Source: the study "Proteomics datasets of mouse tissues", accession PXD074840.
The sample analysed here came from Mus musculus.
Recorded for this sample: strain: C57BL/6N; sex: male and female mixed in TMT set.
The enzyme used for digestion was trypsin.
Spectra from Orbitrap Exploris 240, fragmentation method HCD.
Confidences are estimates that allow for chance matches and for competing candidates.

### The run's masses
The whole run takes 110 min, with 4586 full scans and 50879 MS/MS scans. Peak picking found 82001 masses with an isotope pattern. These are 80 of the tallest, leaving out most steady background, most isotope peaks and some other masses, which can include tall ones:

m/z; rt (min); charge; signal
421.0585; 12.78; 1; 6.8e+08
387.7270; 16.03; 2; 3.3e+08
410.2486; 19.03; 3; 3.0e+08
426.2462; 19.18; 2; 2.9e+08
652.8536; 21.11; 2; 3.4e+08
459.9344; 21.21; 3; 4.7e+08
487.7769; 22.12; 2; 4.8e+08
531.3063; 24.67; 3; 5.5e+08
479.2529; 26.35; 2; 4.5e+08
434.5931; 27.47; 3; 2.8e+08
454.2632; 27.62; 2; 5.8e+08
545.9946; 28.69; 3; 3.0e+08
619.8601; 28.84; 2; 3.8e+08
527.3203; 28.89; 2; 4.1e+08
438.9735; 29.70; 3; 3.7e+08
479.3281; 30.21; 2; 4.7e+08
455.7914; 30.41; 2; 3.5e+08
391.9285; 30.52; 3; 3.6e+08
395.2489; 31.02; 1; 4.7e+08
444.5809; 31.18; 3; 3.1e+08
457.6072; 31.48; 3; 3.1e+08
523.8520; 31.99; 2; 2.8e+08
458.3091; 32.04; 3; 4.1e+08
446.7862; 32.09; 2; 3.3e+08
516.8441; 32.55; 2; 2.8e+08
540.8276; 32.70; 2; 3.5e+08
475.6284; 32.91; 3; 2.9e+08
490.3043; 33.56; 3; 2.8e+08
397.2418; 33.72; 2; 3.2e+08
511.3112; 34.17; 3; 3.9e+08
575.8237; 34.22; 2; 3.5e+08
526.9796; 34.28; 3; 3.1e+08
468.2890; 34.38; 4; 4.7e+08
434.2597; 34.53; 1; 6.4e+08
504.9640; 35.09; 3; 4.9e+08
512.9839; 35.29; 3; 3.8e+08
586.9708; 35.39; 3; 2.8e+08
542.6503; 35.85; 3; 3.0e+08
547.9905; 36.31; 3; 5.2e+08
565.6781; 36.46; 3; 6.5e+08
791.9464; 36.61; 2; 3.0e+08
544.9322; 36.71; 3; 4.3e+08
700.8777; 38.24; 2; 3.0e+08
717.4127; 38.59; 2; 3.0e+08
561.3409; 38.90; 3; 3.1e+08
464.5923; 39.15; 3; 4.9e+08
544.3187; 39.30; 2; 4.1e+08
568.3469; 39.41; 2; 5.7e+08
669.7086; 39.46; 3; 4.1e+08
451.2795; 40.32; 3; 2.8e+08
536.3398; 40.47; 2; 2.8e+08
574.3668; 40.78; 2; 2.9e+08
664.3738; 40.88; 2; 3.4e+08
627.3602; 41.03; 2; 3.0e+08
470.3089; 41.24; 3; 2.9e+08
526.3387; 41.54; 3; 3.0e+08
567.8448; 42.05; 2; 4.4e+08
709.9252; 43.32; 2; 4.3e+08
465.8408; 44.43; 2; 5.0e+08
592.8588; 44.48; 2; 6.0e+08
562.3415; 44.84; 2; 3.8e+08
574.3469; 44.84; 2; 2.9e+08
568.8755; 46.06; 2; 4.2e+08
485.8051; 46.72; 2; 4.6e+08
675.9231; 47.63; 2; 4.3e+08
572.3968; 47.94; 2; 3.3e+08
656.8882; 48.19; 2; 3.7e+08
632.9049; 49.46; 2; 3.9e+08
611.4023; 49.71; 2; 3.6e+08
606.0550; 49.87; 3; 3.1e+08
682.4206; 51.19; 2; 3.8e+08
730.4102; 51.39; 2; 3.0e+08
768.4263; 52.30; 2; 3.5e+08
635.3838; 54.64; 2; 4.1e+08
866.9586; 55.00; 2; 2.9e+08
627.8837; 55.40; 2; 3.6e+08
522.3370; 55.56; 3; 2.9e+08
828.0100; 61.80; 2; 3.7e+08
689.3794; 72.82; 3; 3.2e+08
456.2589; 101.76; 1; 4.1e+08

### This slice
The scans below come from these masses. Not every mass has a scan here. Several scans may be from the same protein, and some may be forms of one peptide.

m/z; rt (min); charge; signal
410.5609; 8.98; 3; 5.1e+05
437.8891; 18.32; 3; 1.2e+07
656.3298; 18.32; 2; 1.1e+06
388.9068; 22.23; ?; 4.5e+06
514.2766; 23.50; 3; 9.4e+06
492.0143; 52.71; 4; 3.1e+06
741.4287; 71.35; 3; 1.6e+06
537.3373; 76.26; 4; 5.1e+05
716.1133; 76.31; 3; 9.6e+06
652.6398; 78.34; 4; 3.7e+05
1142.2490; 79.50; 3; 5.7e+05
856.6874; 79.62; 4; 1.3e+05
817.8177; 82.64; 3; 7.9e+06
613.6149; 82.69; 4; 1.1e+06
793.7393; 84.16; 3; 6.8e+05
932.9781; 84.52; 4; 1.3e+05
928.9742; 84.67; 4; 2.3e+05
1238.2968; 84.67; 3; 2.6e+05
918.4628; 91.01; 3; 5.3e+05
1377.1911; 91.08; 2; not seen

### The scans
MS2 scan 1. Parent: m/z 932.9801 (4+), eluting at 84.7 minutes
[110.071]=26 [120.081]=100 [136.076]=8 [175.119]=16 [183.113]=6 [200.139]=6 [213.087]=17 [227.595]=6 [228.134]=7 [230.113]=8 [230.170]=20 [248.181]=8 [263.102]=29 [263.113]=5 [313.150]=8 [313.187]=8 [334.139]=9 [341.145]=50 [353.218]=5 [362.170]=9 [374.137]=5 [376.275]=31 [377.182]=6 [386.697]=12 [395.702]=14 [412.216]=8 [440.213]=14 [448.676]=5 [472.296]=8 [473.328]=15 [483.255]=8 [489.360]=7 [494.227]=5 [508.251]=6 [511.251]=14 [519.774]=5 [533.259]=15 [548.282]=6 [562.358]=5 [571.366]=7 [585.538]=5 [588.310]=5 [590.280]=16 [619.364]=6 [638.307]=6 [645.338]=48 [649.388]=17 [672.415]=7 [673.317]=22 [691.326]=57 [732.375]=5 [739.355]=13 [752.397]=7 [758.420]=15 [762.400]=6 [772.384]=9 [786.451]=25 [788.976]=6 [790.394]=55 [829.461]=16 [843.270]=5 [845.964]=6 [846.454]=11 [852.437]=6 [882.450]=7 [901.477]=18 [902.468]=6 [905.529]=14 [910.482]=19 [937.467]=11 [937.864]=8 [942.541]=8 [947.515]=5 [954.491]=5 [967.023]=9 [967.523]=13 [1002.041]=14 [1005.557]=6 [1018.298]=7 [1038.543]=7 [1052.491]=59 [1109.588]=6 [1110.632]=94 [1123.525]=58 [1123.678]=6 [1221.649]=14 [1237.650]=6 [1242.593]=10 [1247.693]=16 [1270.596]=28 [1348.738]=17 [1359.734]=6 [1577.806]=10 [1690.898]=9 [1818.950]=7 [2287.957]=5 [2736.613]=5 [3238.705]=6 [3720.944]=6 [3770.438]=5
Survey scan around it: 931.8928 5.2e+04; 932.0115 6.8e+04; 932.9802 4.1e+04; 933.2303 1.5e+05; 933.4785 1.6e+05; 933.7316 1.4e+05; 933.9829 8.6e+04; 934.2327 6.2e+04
Call: [+229.1629]-DGMGTVFDAFP[+15.9949]DQVAIQLNDTHPALAIPELMR as its M+1 isotope - strong
Protein: Glycogen phosphorylase, liver form (Pygl, Q9ET01)
Peak annotations:
mz,ion
120.081,Imm-F
1110.632,y10
1052.491,b8
1123.525,b9
691.326,b5
790.394,b6
645.338,y5
263.102,internal FD
1270.596,b10
110.071,Imm-H
673.317,b5-H2O
230.170,whole tag
1348.738,y12
829.461,y7
1247.693,y11
175.119,y1
590.280,b4
533.259,b3
758.420,y6
1002.041,y18 2+
937.467,b7
1242.593,a10
1577.806,y14
362.170,internal VFD
1690.898,y15
772.384,b6-H2O
334.139,internal FDA
313.187,internal AIQ
942.541,y8
1818.950,y16
228.134,internal QV
200.139,internal QV-CO
762.400,a6
548.282,y4
353.218,internal PALA

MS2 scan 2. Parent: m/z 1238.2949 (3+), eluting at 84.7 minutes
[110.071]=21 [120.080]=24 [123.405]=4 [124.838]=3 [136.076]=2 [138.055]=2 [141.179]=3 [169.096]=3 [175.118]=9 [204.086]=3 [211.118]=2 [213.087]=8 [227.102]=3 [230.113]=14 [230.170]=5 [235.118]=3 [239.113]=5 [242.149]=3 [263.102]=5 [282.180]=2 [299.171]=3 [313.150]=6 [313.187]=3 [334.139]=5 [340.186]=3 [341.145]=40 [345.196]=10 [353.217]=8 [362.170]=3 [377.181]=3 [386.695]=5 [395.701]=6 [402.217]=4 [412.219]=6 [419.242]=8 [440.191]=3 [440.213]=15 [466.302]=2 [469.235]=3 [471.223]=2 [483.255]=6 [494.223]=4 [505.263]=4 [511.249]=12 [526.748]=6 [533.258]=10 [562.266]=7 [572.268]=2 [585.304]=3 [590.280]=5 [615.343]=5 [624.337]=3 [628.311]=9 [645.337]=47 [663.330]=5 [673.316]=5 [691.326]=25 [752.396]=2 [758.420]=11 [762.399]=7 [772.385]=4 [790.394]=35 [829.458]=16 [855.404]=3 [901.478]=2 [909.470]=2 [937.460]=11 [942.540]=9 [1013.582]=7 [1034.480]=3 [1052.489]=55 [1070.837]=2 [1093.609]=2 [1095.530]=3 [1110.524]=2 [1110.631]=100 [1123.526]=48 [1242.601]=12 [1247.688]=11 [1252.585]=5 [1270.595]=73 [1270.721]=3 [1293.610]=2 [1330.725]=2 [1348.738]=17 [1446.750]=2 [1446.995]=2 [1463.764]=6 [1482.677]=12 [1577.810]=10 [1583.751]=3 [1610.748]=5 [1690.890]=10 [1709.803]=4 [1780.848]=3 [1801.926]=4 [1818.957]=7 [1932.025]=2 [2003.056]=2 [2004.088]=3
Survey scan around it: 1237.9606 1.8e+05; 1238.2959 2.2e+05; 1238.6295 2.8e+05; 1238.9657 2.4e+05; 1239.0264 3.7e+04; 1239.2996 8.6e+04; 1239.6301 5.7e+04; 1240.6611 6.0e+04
Call: [+229.1629]-DGMGTVFDAFPDQVAIQLNDTHPALAIPELMR as its M+1 isotope - very strong
Protein: Glycogen phosphorylase, liver form (Pygl, Q9ET01)
Peak annotations:
mz,ion
1110.631,y10
1270.595,b10
1052.489,b8
1123.526,b9
645.337,y5
341.145,internal PDQ
790.394,b6
691.326,b5
120.080,Imm-F
110.071,Imm-H
1348.738,y12
829.458,y7
440.213,internal PDQV
511.249,internal PDQVA
1242.601,a10
1482.677,b12
758.420,y6
937.460,b7
1247.688,y11
1690.890,y15
1577.810,y14
345.196,b1
533.258,b3
942.540,y8
628.311,y5-NH3
175.118,y1
213.087,internal PD
419.242,y3
353.217,internal PALA
1013.582,y9
1818.957,y16
762.399,a6
1463.764,y13
615.343,y11-H2O 2+
239.113,internal TH
263.102,internal FD
590.280,b4
673.316,b5-H2O
663.330,a5
1252.585,b10-H2O
230.170,whole tag
334.139,internal FDA
772.385,b6-H2O
1801.926,y16-NH3
402.217,b2
1709.803,b14
505.263,a3
169.096,internal PA
624.337,internal PDQVAI
340.186,internal IPE
242.149,internal IQ
227.102,internal PE
362.170,internal VFD
1780.848,b15
299.171,internal QVA
313.187,internal AIQ
235.118,internal HP
1095.530,a9
1034.480,b8-H2O
211.118,internal TH-CO
572.268,b4-H2O
1446.750,y13-NH3
1093.609,y10-NH3
282.180,internal PAL
1932.025,y17
2003.056,y18
1330.725,y12-H2O
466.302,internal PALAI
471.223,internal PELM
909.470,a7

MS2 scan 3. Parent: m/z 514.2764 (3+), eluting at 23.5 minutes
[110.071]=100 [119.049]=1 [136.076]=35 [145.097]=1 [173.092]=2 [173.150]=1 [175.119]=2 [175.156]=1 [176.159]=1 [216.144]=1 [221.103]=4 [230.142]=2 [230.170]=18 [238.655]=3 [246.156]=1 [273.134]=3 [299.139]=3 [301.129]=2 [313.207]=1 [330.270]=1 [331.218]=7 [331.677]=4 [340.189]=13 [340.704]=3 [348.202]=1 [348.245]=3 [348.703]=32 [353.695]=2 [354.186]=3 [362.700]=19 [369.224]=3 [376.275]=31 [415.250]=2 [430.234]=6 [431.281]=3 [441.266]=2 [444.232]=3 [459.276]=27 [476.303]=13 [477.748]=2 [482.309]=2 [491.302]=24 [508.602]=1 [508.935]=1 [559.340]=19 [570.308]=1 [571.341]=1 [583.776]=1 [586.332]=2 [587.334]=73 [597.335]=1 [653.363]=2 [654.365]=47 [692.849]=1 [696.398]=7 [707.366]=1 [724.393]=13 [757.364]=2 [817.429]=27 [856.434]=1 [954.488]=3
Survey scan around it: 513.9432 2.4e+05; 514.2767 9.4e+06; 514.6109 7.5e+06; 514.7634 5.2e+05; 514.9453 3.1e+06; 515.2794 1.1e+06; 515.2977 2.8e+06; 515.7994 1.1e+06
Call: [+229.1629]-TQQHYYDK[+229.1629] - very strong
Protein: Glycogen phosphorylase, liver form (Pygl, Q9ET01)
Peak annotations:
mz,ion
110.071,Imm-H
587.334,b3
654.365,y3
136.076,Imm-Y
376.275,y1
459.276,b2
817.429,y4
491.302,y2
362.700,b4 2+
559.340,a3
230.170,whole tag
724.393,b4
696.398,a4
331.218,b1
273.134,internal HY-CO
431.281,a2
354.186,b4-NH3 2+
954.488,y5
444.232,b5 2+
301.129,internal HY
477.748,y5 2+
441.266,b2-H2O
353.695,b4-H2O 2+
508.935,prec-NH3 3+ isotope
707.366,b4-NH3
508.602,prec-NH3 3+
246.156,y2 2+
570.308,b3-NH3

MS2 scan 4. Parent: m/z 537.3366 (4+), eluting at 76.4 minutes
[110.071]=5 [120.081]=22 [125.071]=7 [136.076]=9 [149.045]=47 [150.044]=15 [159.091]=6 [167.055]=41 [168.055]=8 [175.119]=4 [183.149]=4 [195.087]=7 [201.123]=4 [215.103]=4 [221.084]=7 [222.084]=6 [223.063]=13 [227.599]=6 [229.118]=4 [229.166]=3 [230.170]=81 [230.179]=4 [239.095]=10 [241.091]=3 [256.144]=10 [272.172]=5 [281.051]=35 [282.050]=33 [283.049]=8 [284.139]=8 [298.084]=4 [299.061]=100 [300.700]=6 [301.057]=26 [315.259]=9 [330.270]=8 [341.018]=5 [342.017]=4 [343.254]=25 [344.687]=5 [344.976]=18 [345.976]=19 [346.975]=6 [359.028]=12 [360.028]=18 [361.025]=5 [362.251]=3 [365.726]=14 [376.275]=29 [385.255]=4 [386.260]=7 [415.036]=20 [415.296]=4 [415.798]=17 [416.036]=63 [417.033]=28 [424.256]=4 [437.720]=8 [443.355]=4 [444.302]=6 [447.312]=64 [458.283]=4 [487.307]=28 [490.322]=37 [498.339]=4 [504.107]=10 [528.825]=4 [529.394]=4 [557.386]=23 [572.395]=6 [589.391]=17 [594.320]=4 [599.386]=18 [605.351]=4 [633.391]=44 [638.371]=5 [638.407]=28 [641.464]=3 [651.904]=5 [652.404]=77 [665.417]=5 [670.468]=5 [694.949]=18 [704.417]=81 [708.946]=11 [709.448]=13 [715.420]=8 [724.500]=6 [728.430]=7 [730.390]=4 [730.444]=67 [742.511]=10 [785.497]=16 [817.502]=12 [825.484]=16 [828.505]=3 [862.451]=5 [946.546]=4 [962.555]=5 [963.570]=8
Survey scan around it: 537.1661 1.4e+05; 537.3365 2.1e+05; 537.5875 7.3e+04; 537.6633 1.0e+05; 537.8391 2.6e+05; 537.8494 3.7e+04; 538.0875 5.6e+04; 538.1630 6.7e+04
Call: [+229.1629]-IFVDIEK[+229.1629]LPWAK[+229.1629] - very strong
Protein: Glycogen phosphorylase, liver form (Pygl, Q9ET01)
Peak annotations:
mz,ion
230.170,whole tag
704.417,b4
652.404,b7 2+
730.444,y4
447.312,y2
633.391,y3
490.322,b2
376.275,y1
343.254,b1
120.081,Imm-F
589.391,b3
365.726,y4 2+
709.448,b8 2+ isotope
817.502,b5
708.946,b8 2+
315.259,a1
715.420,internal DIEK[+229.1629]
159.091,Imm-W
665.417,y7 2+
946.546,b6

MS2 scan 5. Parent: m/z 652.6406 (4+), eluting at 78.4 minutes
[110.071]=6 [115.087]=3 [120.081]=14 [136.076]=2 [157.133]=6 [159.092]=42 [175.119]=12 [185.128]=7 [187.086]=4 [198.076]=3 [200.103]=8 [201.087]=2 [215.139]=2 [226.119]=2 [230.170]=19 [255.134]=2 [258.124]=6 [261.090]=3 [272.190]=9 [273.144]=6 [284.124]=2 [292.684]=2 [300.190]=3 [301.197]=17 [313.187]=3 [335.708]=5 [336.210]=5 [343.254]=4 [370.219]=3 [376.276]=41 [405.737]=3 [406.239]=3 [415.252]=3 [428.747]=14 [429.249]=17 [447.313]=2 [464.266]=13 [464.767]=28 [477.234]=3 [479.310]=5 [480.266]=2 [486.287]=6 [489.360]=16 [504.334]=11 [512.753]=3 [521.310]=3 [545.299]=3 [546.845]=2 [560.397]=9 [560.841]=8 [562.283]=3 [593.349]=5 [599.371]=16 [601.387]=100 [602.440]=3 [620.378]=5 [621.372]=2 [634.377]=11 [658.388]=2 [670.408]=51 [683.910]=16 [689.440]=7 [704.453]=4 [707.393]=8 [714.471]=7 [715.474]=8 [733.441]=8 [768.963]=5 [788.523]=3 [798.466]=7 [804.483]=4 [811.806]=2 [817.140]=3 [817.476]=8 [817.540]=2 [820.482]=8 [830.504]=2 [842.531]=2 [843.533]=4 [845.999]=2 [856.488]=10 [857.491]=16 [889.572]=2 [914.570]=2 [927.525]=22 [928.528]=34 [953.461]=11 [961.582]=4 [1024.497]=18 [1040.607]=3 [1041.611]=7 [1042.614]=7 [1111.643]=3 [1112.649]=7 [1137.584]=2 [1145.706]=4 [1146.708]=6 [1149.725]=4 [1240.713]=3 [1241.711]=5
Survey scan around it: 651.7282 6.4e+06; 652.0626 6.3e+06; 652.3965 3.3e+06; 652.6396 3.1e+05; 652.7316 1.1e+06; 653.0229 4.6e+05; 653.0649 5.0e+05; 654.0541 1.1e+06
Call: [+229.1629]-LK[+229.1629]QEYFVVAATLQDVIRR - strong
Protein: Glycogen phosphorylase, liver form (Pygl, Q9ET01)
Peak annotations:
mz,ion
230.170,whole tag
683.910,b7 2+
120.081,Imm-F
175.119,y1
634.377,b6 2+
272.190,y4 2+
560.841,b5 2+
733.441,b8 2+
479.310,b4 2+
768.963,b9 2+
343.254,b1
804.483,b10 2+
621.372,y11 2+
811.806,b17 3+
136.076,Imm-Y
845.999,b11-H2O 2+
Probably mixed in: [+229.1629]-ANAIAWALAQIPQK[+229.1629], 3+, precursor 651.73. Ions: y1 376.276, b2 415.252, b3 486.287, y2 504.334, b4 599.371, y3 601.387, b5 670.408, y4 714.471, y5 842.531, b6 856.488, b7 927.525, b8 1040.607, b9 1111.643

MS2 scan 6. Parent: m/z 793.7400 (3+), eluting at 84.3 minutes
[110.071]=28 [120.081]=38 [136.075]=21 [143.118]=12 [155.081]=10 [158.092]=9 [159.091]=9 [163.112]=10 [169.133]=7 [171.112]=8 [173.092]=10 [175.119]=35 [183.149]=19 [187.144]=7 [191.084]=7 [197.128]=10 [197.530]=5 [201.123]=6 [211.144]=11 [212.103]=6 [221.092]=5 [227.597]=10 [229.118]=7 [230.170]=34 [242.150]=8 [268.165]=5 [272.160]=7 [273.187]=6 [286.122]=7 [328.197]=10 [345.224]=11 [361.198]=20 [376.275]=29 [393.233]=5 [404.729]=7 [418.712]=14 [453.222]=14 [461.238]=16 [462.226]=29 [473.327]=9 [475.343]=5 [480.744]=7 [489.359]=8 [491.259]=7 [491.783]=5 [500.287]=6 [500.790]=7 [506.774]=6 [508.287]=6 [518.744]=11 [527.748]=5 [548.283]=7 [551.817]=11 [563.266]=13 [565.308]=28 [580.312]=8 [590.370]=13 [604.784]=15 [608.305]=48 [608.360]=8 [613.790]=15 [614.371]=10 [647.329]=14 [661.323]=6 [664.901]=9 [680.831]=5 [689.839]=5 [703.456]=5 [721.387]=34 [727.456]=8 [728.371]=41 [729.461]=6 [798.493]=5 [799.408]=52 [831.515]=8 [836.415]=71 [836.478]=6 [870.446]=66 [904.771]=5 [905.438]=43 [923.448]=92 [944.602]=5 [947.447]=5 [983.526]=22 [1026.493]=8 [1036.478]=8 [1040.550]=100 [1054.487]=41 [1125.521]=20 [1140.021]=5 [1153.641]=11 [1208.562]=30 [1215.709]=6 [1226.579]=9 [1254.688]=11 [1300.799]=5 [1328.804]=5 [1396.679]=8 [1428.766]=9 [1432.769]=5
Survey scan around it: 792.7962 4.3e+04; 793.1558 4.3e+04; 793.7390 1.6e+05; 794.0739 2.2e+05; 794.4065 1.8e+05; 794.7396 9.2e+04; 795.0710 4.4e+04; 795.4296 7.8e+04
Call: [+229.1629]-AC[+57.0215]FLDSMATLGLAAYGYGIR - very strong
Protein: Glycogen phosphorylase, liver form (Pygl, Q9ET01) (or a close relative)
Peak annotations:
mz,ion
1040.550,y10
923.448,b6
836.415,b5
870.446,y8
799.408,y7
608.305,b3
905.438,b6-H2O
1054.487,b7
728.371,y6
120.081,Imm-F
175.119,y1
721.387,b4
230.170,whole tag
1208.562,b9-H2O
565.308,y5
983.526,y9
136.075,Imm-Y
1125.521,b8
461.238,b2
143.118,internal LG-CO
345.224,y3
1153.641,y11
1254.688,y12
328.197,y3-NH3
155.081,internal AT-H2O
173.092,internal AT
1226.579,b9
158.092,y1-NH3
1396.679,b11
171.112,internal LG
580.312,a3
1026.493,a7
242.150,internal GLA
1036.478,b7-H2O
548.283,y5-NH3
491.259,y4-NH3
229.118,internal LD
272.160,internal TLG
508.287,y4
201.123,internal LD-CO
221.092,internal YG

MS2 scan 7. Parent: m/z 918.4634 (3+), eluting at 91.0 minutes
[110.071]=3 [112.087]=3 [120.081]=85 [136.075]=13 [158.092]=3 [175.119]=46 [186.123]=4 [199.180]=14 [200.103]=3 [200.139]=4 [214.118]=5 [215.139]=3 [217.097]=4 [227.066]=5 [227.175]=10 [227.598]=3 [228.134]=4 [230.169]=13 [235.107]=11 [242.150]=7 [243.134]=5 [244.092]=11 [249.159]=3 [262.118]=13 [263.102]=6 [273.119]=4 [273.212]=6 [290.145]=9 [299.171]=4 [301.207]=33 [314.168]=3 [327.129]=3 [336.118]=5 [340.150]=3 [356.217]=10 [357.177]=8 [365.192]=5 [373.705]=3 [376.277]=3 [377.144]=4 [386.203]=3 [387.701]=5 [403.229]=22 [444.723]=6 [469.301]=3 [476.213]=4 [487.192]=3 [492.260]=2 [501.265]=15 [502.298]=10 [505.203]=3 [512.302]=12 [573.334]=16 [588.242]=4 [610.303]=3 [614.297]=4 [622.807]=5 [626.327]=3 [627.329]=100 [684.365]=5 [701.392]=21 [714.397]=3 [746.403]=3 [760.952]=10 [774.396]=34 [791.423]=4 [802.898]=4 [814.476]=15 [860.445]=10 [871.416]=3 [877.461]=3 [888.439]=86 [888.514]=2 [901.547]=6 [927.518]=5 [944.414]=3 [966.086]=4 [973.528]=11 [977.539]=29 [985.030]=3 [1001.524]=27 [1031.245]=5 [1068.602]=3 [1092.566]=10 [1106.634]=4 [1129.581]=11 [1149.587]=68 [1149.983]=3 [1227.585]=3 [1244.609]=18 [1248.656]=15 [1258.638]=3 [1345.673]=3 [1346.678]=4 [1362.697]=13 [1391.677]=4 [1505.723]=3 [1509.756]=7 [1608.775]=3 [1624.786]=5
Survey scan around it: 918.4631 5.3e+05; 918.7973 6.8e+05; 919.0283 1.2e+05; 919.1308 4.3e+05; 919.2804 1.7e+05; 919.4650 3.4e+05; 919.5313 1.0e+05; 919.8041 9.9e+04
Call: [+229.1629]-APNDFNLQDFNVGDYIQAVLDR - very strong
Protein: Glycogen phosphorylase, liver form (Pygl, Q9ET01)
Peak annotations:
mz,ion
627.329,b4
888.439,b6
120.081,Imm-F
1149.587,y10
175.119,y1
774.396,b5
301.207,b1
977.539,y8
1001.524,b7
403.229,y3
701.392,y6
1244.609,b9
573.334,y5
814.476,y7
1248.656,y11
136.075,Imm-Y
262.118,internal FN
230.169,whole tag
1362.697,y12
512.302,b3
1129.581,b8
973.528,a7
235.107,internal DF-CO
244.092,internal QD
1092.566,y9
860.445,a6
502.298,y4
290.145,y2
357.177,internal LQD
242.150,internal LQ
1509.756,y13
263.102,internal DF
273.212,a1
684.365,y6-NH3
1624.786,y14
336.118,internal GDY
214.118,internal NV
377.144,internal NDF
186.123,internal NV-CO
476.213,internal DFNV
200.139,internal NL-CO
299.171,internal QAV
228.134,internal NL
1391.677,b10
588.242,internal PNDFN
1346.678,y12-NH3 isotope
273.119,y2-NH3
1227.585,b9-NH3
158.092,y1-NH3
1505.723,b11
871.416,b6-NH3
327.129,internal PND
200.103,internal QA
1345.673,y12-NH3
746.403,a5
610.303,b4-NH3
112.087,Imm-R-NH3
505.203,internal QDFN
386.203,y3-NH3

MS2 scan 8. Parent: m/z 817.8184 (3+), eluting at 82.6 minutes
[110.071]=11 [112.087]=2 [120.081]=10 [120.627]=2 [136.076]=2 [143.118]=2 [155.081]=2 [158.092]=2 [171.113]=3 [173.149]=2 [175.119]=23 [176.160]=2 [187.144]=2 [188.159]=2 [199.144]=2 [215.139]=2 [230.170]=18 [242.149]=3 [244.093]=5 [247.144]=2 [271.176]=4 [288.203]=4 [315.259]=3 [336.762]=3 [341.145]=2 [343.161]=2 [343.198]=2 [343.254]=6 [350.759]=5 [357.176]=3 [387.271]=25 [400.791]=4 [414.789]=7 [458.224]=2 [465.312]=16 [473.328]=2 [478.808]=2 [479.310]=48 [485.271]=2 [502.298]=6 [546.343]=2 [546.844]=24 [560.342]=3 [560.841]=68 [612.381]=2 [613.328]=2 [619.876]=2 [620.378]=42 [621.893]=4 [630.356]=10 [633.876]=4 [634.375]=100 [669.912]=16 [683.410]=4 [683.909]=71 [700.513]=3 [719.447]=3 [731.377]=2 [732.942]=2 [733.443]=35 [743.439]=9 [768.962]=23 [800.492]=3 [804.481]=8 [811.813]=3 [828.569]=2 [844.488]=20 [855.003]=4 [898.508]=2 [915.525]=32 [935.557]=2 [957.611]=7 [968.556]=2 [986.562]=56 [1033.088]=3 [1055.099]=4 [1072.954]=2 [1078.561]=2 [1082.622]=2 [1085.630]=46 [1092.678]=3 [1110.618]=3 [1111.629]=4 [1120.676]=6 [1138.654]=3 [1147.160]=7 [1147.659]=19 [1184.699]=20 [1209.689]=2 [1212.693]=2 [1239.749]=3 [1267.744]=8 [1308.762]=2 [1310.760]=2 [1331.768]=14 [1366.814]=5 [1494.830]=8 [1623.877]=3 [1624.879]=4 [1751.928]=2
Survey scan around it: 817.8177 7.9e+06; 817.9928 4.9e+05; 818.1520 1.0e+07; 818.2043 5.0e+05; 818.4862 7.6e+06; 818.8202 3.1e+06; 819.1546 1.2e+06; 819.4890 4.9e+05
Relative to scan 5, this peptide measures about 156.10 Da lighter. The peaks in common include that scan's b4 2+, b5 2+, b6 2+, b7 2+, b8 2+, b9 2+, b10 2+ and y1.
Call: [+229.1629]-LK[+229.1629]QEYFVVAATLQDVIR - very strong
Protein: Glycogen phosphorylase, liver form (Pygl, Q9ET01)
Peak annotations:
mz,ion
634.375,b6 2+
683.909,b7 2+
560.841,b5 2+
986.562,y9
479.310,b4 2+
1085.630,y10
733.443,b8 2+
915.525,y8
387.271,y3
175.119,y1
768.962,b9 2+
844.488,y7
1184.699,y11
230.170,whole tag
1331.768,y12
630.356,y5
120.081,Imm-F
743.439,y6
1494.830,y13
1267.744,b6
804.481,b10 2+
414.789,b3 2+
957.611,b4
1120.676,b5
502.298,y4
343.254,b1
244.093,internal QD
1366.814,b7
350.759,b2 2+
855.003,b11 2+
288.203,y2
271.176,y2-NH3
1624.879,y14 isotope
1055.099,y16 2+
315.259,a1
1239.749,a6
1623.877,y14
1033.088,b14 2+
171.113,internal VA
357.176,internal LQD
1092.678,a5
700.513,b2
811.813,prec-H2O 3+
242.149,internal LQ
485.271,y4-NH3
613.328,y5-NH3
136.076,Imm-Y
828.569,b3
1751.928,y15
158.092,y1-NH3
458.224,internal TLQD
1082.622,b15 2+
968.556,y9-H2O
343.161,internal QDV
143.118,internal VA-CO
343.198,internal TLQ
247.144,internal FV
187.144,internal TL-CO
215.139,internal TL
112.087,Imm-R-NH3
199.144,internal VV

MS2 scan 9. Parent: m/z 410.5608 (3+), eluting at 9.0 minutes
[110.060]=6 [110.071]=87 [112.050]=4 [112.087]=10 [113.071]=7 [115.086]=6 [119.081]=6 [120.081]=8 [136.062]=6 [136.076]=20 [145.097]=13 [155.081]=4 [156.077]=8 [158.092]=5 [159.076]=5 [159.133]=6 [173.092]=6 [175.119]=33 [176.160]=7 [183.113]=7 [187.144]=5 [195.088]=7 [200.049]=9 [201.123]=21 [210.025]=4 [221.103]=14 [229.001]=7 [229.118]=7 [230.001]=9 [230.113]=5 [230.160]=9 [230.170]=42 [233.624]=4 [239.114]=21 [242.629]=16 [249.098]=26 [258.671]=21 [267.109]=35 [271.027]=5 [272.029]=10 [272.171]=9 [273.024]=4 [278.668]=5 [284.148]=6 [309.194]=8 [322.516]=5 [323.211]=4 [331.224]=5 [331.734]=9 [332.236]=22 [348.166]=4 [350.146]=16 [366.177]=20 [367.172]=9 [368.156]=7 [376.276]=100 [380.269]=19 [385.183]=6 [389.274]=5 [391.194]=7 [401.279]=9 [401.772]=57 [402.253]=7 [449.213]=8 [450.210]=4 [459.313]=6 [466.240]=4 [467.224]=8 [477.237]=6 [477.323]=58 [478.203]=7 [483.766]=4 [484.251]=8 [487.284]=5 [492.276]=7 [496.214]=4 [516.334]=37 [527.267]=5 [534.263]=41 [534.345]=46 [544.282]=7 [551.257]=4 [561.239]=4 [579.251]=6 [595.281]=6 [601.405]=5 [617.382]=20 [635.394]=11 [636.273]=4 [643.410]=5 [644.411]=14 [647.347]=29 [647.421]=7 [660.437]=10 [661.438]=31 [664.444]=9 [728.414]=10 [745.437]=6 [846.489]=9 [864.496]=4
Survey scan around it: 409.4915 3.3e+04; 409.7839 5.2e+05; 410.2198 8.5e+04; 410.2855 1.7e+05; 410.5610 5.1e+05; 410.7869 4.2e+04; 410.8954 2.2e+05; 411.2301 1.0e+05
Call: VEHTQTGTK[+229.1629] - very strong
Protein: Glycogen phosphorylase, liver form (Pygl, Q9ET01)
Peak annotations:
mz,ion
376.276,y1
110.071,Imm-H
477.323,y2
534.345,y3
230.170,whole tag
516.334,y3-H2O
201.123,a2
258.671,y3-H2O 2+
366.177,b3
617.382,y4-H2O
350.146,internal EHT-H2O
635.394,y4
367.172,internal HTQ
230.160,y2-H2O 2+
846.489,y6-H2O
467.224,b4
309.194,y4-H2O 2+
449.213,b4-H2O
368.156,internal EHT
229.118,b2
492.276,y7-H2O 2+
595.281,b5
459.313,y2-H2O
745.437,y5-H2O
864.496,y6
496.214,internal EHTQ
348.166,b3-H2O

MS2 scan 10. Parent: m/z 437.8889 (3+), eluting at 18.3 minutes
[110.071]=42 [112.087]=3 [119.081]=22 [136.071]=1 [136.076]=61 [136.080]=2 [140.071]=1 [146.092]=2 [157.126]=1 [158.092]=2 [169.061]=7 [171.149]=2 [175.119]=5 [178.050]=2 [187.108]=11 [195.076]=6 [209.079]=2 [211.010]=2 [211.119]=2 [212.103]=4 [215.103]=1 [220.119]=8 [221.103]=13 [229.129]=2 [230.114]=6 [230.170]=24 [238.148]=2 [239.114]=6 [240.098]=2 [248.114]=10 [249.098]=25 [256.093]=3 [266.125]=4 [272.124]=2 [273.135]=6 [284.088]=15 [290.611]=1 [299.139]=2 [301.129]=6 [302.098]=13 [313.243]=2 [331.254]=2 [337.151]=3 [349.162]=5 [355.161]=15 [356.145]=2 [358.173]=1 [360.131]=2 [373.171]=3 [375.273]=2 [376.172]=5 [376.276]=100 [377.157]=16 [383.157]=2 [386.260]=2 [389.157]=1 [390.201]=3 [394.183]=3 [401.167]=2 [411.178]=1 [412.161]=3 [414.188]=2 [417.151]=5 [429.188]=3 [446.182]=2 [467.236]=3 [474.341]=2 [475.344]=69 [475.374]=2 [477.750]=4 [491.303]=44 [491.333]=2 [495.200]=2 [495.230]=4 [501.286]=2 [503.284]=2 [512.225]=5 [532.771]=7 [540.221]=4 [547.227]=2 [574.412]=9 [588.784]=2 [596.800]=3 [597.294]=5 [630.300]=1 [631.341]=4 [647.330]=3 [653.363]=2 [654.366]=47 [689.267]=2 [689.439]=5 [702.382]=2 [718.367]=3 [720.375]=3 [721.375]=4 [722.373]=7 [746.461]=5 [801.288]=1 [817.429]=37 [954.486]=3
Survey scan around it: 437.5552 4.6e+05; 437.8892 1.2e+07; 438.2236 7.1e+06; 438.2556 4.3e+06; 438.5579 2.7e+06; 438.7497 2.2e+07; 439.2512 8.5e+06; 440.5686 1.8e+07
Relative to scan 3, the neutral mass is about 229.16 Da lighter. Recurring here: scan 3's y1, y2, y3, y4, y5 and y5 2+. Moved by the same mass: scan 3's b2 to 230.114, b3 to 358.173, b4 to 495.230.
Call: TQQHYYDK[+229.1629] - very strong
Protein: Glycogen phosphorylase, liver form (Pygl, Q9ET01)
Peak annotations:
mz,ion
376.276,y1
136.076,Imm-Y
654.366,y3
491.303,y2
110.071,Imm-H
817.429,y4
230.170,whole tag
532.771,y6-H2O 2+
273.135,internal HY-CO
230.114,b2
301.129,internal HY
239.114,b4-H2O 2+
597.294,y7-NH3 2+
477.750,y5 2+
266.125,internal QH
212.103,b2-H2O
495.230,b4
596.800,y7-H2O 2+
429.188,internal QHY
467.236,a4
954.486,y5
394.183,internal QQH
358.173,b3
411.178,b6 2+

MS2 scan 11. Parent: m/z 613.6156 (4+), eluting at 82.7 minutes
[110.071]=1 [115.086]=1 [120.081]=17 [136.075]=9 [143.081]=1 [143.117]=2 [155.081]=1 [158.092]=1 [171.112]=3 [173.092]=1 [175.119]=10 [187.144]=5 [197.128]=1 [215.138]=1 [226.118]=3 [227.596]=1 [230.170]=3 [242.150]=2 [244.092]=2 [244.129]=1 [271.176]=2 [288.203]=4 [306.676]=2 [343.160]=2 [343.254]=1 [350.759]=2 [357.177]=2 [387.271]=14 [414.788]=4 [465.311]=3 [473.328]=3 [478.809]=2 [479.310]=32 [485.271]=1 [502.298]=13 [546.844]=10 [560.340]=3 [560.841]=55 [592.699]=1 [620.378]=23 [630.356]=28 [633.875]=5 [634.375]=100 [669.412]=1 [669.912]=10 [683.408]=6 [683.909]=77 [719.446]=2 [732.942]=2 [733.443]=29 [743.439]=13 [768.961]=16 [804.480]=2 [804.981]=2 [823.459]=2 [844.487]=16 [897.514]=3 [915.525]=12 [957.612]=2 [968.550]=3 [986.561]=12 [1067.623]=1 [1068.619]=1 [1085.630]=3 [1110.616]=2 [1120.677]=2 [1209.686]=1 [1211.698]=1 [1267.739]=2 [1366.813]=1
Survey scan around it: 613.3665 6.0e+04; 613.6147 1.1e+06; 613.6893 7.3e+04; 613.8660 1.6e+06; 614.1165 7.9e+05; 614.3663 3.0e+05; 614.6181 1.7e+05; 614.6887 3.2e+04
Same neutral mass as scan 8, at another charge and at about the same time. The peaks in common include that scan's y3, y4, y5, y6, y7, y8, y9 and y10.
Call: [+229.1629]-LK[+229.1629]QEYFVVAATLQDVIR - very strong
Protein: Glycogen phosphorylase, liver form (Pygl, Q9ET01)
Peak annotations:
mz,ion
634.375,b6 2+
683.909,b7 2+
560.841,b5 2+
479.310,b4 2+
733.443,b8 2+
630.356,y5
120.081,Imm-F
844.487,y7
768.961,b9 2+
387.271,y3
743.439,y6
502.298,y4
915.525,y8
986.561,y9
175.119,y1
136.075,Imm-Y
187.144,internal TL-CO
414.788,b3 2+
288.203,y2
968.550,y9-H2O
171.112,internal VA
1085.630,y10
230.170,whole tag
897.514,y8-H2O
226.118,internal AAT-H2O
244.092,internal QD
343.160,internal QDV
1267.739,b6
143.117,internal VA-CO
306.676,y5-H2O 2+
350.759,b2 2+
242.150,internal LQ
271.176,y2-NH3
804.981,b10 2+ isotope
1120.677,b5
357.177,internal LQD
804.480,b10 2+
957.612,b4
244.129,internal AAT
173.092,internal AT
343.254,b1
115.086,internal AA-CO
1068.619,y10-H2O isotope
485.271,y4-NH3
215.138,internal TL
143.081,internal AA
197.128,internal TL-H2O
155.081,internal AT-H2O
1067.623,y10-H2O
1366.813,b7
158.092,y1-NH3

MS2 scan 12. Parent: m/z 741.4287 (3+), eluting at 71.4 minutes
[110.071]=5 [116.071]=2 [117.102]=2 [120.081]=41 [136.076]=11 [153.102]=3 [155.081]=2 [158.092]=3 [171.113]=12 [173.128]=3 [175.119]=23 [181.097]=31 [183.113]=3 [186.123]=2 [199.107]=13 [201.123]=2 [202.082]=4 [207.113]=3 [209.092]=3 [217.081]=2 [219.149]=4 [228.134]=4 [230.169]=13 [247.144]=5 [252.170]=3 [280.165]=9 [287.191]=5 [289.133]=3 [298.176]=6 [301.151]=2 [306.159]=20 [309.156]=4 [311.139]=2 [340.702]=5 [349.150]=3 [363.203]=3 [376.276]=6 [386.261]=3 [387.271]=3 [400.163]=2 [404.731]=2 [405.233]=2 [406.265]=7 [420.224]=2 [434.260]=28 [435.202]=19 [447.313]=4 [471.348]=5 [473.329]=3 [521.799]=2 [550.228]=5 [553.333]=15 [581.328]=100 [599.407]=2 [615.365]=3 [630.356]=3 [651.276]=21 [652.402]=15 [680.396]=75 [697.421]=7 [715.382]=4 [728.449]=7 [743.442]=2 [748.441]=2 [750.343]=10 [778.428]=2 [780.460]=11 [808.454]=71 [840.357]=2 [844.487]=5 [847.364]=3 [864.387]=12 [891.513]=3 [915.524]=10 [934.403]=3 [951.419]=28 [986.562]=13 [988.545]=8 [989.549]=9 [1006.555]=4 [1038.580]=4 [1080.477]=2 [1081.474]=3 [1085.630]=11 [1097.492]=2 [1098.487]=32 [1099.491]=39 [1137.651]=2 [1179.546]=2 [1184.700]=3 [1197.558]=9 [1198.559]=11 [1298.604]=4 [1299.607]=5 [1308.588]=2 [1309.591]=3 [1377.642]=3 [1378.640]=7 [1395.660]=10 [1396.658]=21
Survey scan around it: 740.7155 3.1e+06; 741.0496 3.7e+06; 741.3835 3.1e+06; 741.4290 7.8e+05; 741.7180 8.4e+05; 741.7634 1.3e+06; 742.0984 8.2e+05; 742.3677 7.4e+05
Against scan 11, the neutral mass is about 229.17 Da lighter. The peaks in common include that scan's y1, y3, y5, y6, y7, y8, y9 and y10. Moved by the same mass: that scan's b4 to 728.449, b5 to 891.513, b6 to 1038.580, b7 to 1137.651.
Call: LK[+229.1629]QEYFVVAATLQDVIR - very strong
Protein: Glycogen phosphorylase, liver form (Pygl, Q9ET01)
Peak annotations:
mz,ion
120.081,Imm-F
175.119,y1
230.169,whole tag
986.562,y9
136.076,Imm-Y
1085.630,y10
915.524,y8
728.449,b4
471.348,b2
844.487,y7
1038.580,b6
630.356,y5
158.092,y1-NH3
387.271,y3
1184.700,y11
891.513,b5
599.407,b3
1137.651,b7
743.442,y6

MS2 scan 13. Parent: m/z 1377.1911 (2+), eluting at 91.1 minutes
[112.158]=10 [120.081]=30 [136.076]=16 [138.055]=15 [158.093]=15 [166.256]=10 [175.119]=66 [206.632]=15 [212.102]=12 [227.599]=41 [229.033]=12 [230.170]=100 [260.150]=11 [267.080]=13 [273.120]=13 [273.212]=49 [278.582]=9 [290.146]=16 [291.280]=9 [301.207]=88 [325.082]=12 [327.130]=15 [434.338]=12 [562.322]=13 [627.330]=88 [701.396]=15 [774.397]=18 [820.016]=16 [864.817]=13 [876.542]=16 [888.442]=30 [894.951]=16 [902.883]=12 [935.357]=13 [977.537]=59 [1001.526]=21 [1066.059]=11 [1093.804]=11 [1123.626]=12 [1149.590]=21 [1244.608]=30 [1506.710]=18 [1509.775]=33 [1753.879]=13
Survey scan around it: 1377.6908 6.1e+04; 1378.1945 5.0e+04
Same neutral mass as scan 7, in a different charge state and at about the same time. The peaks in common include scan 7's b7, b9, y1, y2, y6, y8, y10 and y13.
Call: [+229.1629]-APNDFNLQDFNVGDYIQAVLDR - very strong
Protein: Glycogen phosphorylase, liver form (Pygl, Q9ET01)
Peak annotations:
mz,ion
230.170,whole tag
301.207,b1
627.330,b4
175.119,y1
977.537,y8
273.212,a1
1509.775,y13
120.081,Imm-F
1244.608,b9
888.442,b6
1149.590,y10
1001.526,b7
774.397,b5
290.146,y2
136.076,Imm-Y
701.396,y6
158.093,y1-NH3
327.130,internal PND
273.120,y2-NH3
212.102,internal PN

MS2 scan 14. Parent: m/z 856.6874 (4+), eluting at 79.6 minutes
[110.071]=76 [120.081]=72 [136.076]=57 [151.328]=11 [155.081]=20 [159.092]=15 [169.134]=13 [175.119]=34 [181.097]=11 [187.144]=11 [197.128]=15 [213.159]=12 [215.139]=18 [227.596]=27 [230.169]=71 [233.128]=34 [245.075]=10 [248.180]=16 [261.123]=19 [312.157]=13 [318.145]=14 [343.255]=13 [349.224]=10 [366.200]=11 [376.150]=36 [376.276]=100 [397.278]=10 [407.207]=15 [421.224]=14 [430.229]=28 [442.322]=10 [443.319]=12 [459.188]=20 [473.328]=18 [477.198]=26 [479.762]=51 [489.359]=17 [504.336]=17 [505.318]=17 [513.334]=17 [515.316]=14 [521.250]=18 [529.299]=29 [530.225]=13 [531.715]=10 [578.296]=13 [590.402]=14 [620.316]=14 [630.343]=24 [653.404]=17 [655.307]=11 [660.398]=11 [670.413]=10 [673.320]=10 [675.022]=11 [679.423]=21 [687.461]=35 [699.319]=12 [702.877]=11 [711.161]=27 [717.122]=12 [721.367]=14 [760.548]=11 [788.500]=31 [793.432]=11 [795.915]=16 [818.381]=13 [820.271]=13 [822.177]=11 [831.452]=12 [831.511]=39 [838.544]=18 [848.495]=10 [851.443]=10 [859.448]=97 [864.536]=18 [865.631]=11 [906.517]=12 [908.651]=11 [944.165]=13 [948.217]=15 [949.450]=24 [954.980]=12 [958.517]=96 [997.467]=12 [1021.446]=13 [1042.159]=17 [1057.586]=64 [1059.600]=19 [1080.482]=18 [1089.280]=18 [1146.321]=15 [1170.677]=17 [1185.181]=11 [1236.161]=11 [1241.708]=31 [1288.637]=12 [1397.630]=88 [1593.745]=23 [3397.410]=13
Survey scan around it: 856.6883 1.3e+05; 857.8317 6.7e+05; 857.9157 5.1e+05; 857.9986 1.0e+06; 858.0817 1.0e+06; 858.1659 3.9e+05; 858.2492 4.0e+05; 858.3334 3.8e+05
Call: [+229.1629]-WVDTQVVLALPYDTPVPGYMNNTVNTMR - very strong
Protein: Glycogen phosphorylase, liver form (Pygl, Q9ET01)
Peak annotations:
mz,ion
859.448,b5
958.517,b6
1397.630,y12
230.169,whole tag
1057.586,b7
136.076,Imm-Y
376.150,internal PYD
175.119,y1
1241.708,b9
477.198,internal PYDT
630.343,b3
949.450,y8
1593.745,y14
1080.482,y9
521.250,y4
1170.677,b8
159.092,Imm-W
407.207,y3
620.316,y5
318.145,internal PGY
515.316,b2
721.367,y6
818.381,y7-NH3
831.452,a5
699.319,y12 2+
397.278,internal VLAL
673.320,internal PYDTPV

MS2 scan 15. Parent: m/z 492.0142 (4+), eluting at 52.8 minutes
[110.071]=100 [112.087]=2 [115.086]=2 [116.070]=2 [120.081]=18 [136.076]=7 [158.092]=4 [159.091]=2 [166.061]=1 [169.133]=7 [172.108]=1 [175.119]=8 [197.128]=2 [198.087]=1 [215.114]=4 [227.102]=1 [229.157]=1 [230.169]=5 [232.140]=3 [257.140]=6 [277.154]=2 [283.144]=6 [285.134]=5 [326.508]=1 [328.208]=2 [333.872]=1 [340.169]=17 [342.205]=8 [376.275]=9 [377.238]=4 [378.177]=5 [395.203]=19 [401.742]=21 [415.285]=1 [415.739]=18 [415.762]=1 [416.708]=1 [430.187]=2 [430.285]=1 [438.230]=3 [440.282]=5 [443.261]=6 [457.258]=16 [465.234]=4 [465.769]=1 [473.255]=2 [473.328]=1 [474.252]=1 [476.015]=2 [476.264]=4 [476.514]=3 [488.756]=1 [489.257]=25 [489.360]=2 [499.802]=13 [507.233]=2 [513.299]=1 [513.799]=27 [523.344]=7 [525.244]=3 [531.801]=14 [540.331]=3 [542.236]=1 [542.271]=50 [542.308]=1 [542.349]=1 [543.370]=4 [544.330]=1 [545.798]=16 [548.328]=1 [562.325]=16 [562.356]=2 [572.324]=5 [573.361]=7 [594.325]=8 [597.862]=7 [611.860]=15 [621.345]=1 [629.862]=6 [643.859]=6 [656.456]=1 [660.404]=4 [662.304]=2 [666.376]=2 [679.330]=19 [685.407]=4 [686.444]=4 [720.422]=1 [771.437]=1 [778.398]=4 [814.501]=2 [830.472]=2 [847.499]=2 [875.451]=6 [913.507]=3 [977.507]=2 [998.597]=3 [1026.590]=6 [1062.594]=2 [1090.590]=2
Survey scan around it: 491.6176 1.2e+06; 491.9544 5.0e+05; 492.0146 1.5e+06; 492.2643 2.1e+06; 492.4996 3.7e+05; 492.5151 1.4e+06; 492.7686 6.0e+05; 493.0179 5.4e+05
Call: [+229.1629]-ARPEFM[+15.9949]LPVHFYGR - very strong
Protein: Glycogen phosphorylase, liver form (Pygl, Q9ET01)
Peak annotations:
mz,ion
110.071,Imm-H
542.271,y4
489.257,b6 2+
679.330,y5
395.203,y3
120.081,Imm-F
415.739,b5 2+
340.169,y5 2+
545.798,b7 2+
342.205,b4 2+
175.119,y1
594.325,b8 2+
169.133,internal PV-CO
136.076,Imm-Y
1026.590,b7-CH4SO
257.140,internal HF-CO
875.451,y7
643.859,b9 2+
285.134,internal HF
230.169,whole tag
440.282,b2-NH3
378.177,y3-NH3
778.398,y6
215.114,y2-NH3
158.092,y1-NH3
232.140,y2
525.244,y4-NH3
438.230,y7 2+
913.507,b6-CH4SO
666.376,b4-NH3
1090.590,b7
977.507,b6
112.087,Imm-R-NH3
476.015,prec-CH4SO 4+
662.304,y5-NH3
1062.594,a7
197.128,internal PV
830.472,b5
229.157,b2 2+
227.102,internal PE

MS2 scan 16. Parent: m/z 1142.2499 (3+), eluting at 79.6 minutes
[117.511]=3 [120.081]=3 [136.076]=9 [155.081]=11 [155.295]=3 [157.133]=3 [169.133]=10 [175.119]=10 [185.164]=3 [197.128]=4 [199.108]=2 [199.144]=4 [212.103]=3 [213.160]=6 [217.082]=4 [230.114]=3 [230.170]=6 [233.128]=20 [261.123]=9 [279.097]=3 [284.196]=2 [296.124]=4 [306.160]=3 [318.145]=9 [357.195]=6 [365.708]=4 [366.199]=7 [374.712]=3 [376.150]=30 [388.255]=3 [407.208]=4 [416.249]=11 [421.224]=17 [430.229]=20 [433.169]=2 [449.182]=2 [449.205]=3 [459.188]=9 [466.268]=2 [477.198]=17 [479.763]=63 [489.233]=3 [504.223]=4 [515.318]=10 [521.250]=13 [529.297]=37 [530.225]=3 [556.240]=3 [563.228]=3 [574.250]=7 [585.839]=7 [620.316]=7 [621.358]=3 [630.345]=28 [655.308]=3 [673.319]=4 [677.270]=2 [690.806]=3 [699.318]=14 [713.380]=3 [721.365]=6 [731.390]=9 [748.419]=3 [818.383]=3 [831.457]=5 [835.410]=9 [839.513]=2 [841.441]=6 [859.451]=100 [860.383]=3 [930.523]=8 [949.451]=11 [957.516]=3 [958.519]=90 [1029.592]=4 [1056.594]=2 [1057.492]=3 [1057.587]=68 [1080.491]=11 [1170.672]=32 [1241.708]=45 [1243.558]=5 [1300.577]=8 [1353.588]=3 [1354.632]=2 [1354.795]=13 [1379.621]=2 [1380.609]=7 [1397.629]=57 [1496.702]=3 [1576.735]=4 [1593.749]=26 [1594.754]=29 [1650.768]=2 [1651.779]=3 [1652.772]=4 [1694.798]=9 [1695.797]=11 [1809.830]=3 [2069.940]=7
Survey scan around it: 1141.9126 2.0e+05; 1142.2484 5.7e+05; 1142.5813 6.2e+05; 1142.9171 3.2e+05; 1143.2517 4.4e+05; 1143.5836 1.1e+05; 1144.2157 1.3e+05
Call: [+229.1629]-WVDTQVVLALPYDTPVPGYMNNTVNTMR as its M+1 isotope - very strong
Protein: Glycogen phosphorylase, liver form (Pygl, Q9ET01)
Peak annotations:
mz,ion
859.451,b5
958.519,b6
1057.587,b7
1397.629,y12
1241.708,b9
1170.672,b8
376.150,internal PYD
1594.754,y14 isotope
630.345,b3
1593.749,y14
233.128,internal PY-CO
477.198,internal PYDT
699.318,y12 2+
521.250,y4
1354.795,b10
416.249,b1
155.081,internal PG
1695.797,y15 isotope
949.451,y8
1080.491,y9
169.133,internal PV-CO
515.318,b2
175.119,y1
318.145,internal PGY
731.390,b4
136.076,Imm-Y
261.123,internal PY
835.410,y7
1694.798,y15
1300.577,y11
930.523,a6
1380.609,y12-NH3
2069.940,y18
574.250,internal PYDTP
620.316,y5
721.365,y6
230.170,whole tag
213.160,internal VL
841.441,b5-H2O
831.457,a5
1243.558,y10
673.319,internal PYDTPV
504.223,y4-NH3
1576.735,y14-NH3
407.208,y3
217.082,internal DT
199.144,internal VV
197.128,internal PV
1029.592,a7
690.806,y12-NH3 2+
230.114,internal TQ
1496.702,y13
563.228,internal PGYMN
489.233,internal LPYD
306.160,y2
185.164,internal VL-CO
279.097,internal YD
818.383,y7-NH3
1809.830,y16
212.103,internal TQ-H2O
713.380,b4-H2O
388.255,a1
284.196,internal VLA
1379.621,y12-H2O
677.270,internal PGYMNN
199.108,internal TP
449.182,internal PGYM

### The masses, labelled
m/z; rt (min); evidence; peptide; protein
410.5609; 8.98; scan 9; VEHTQTGTK[+229.1629]; Pygl
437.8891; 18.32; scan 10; TQQHYYDK[+229.1629]; Pygl
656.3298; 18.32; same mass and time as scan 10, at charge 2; TQQHYYDK[+229.1629]; Pygl
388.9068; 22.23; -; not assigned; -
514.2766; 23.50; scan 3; [+229.1629]-TQQHYYDK[+229.1629]; Pygl
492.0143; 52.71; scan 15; [+229.1629]-ARPEFM[+15.9949]LPVHFYGR; Pygl
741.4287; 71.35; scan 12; LK[+229.1629]QEYFVVAATLQDVIR; Pygl
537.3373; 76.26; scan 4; [+229.1629]-IFVDIEK[+229.1629]LPWAK[+229.1629]; Pygl
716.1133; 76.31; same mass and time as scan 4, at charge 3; [+229.1629]-IFVDIEK[+229.1629]LPWAK[+229.1629]; Pygl
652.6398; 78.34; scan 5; [+229.1629]-LK[+229.1629]QEYFVVAATLQDVIRR; Pygl
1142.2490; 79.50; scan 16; [+229.1629]-WVDTQVVLALPYDTPVPGYMNNTVNTMR as its M+1 isotope; Pygl
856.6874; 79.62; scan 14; [+229.1629]-WVDTQVVLALPYDTPVPGYMNNTVNTMR; Pygl
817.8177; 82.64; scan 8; [+229.1629]-LK[+229.1629]QEYFVVAATLQDVIR; Pygl
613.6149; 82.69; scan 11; [+229.1629]-LK[+229.1629]QEYFVVAATLQDVIR; Pygl
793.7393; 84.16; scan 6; [+229.1629]-AC[+57.0215]FLDSMATLGLAAYGYGIR; Pygl (or a close relative)
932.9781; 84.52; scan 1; [+229.1629]-DGMGTVFDAFP[+15.9949]DQVAIQLNDTHPALAIPELMR as its M+1 isotope; Pygl
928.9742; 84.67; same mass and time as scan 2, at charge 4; [+229.1629]-DGMGTVFDAFPDQVAIQLNDTHPALAIPELMR as its M+1 isotope; Pygl
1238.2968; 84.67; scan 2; [+229.1629]-DGMGTVFDAFPDQVAIQLNDTHPALAIPELMR as its M+1 isotope; Pygl
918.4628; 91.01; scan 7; [+229.1629]-APNDFNLQDFNVGDYIQAVLDR; Pygl
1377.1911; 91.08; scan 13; [+229.1629]-APNDFNLQDFNVGDYIQAVLDR; Pygl

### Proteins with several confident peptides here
- Scans 1, 2, 3, 4, 5, 6, 7, 8, 9, 10, 11, 12, 13, 14, 15 and 16: 10 peptides of Glycogen phosphorylase, liver form (Pygl, Q9ET01). These scans cover residues 71-78, 142-161, 193-243, 249-270, 294-311 and 321-364 of its 850 residues. 1 of the peptides could also come from a close relative.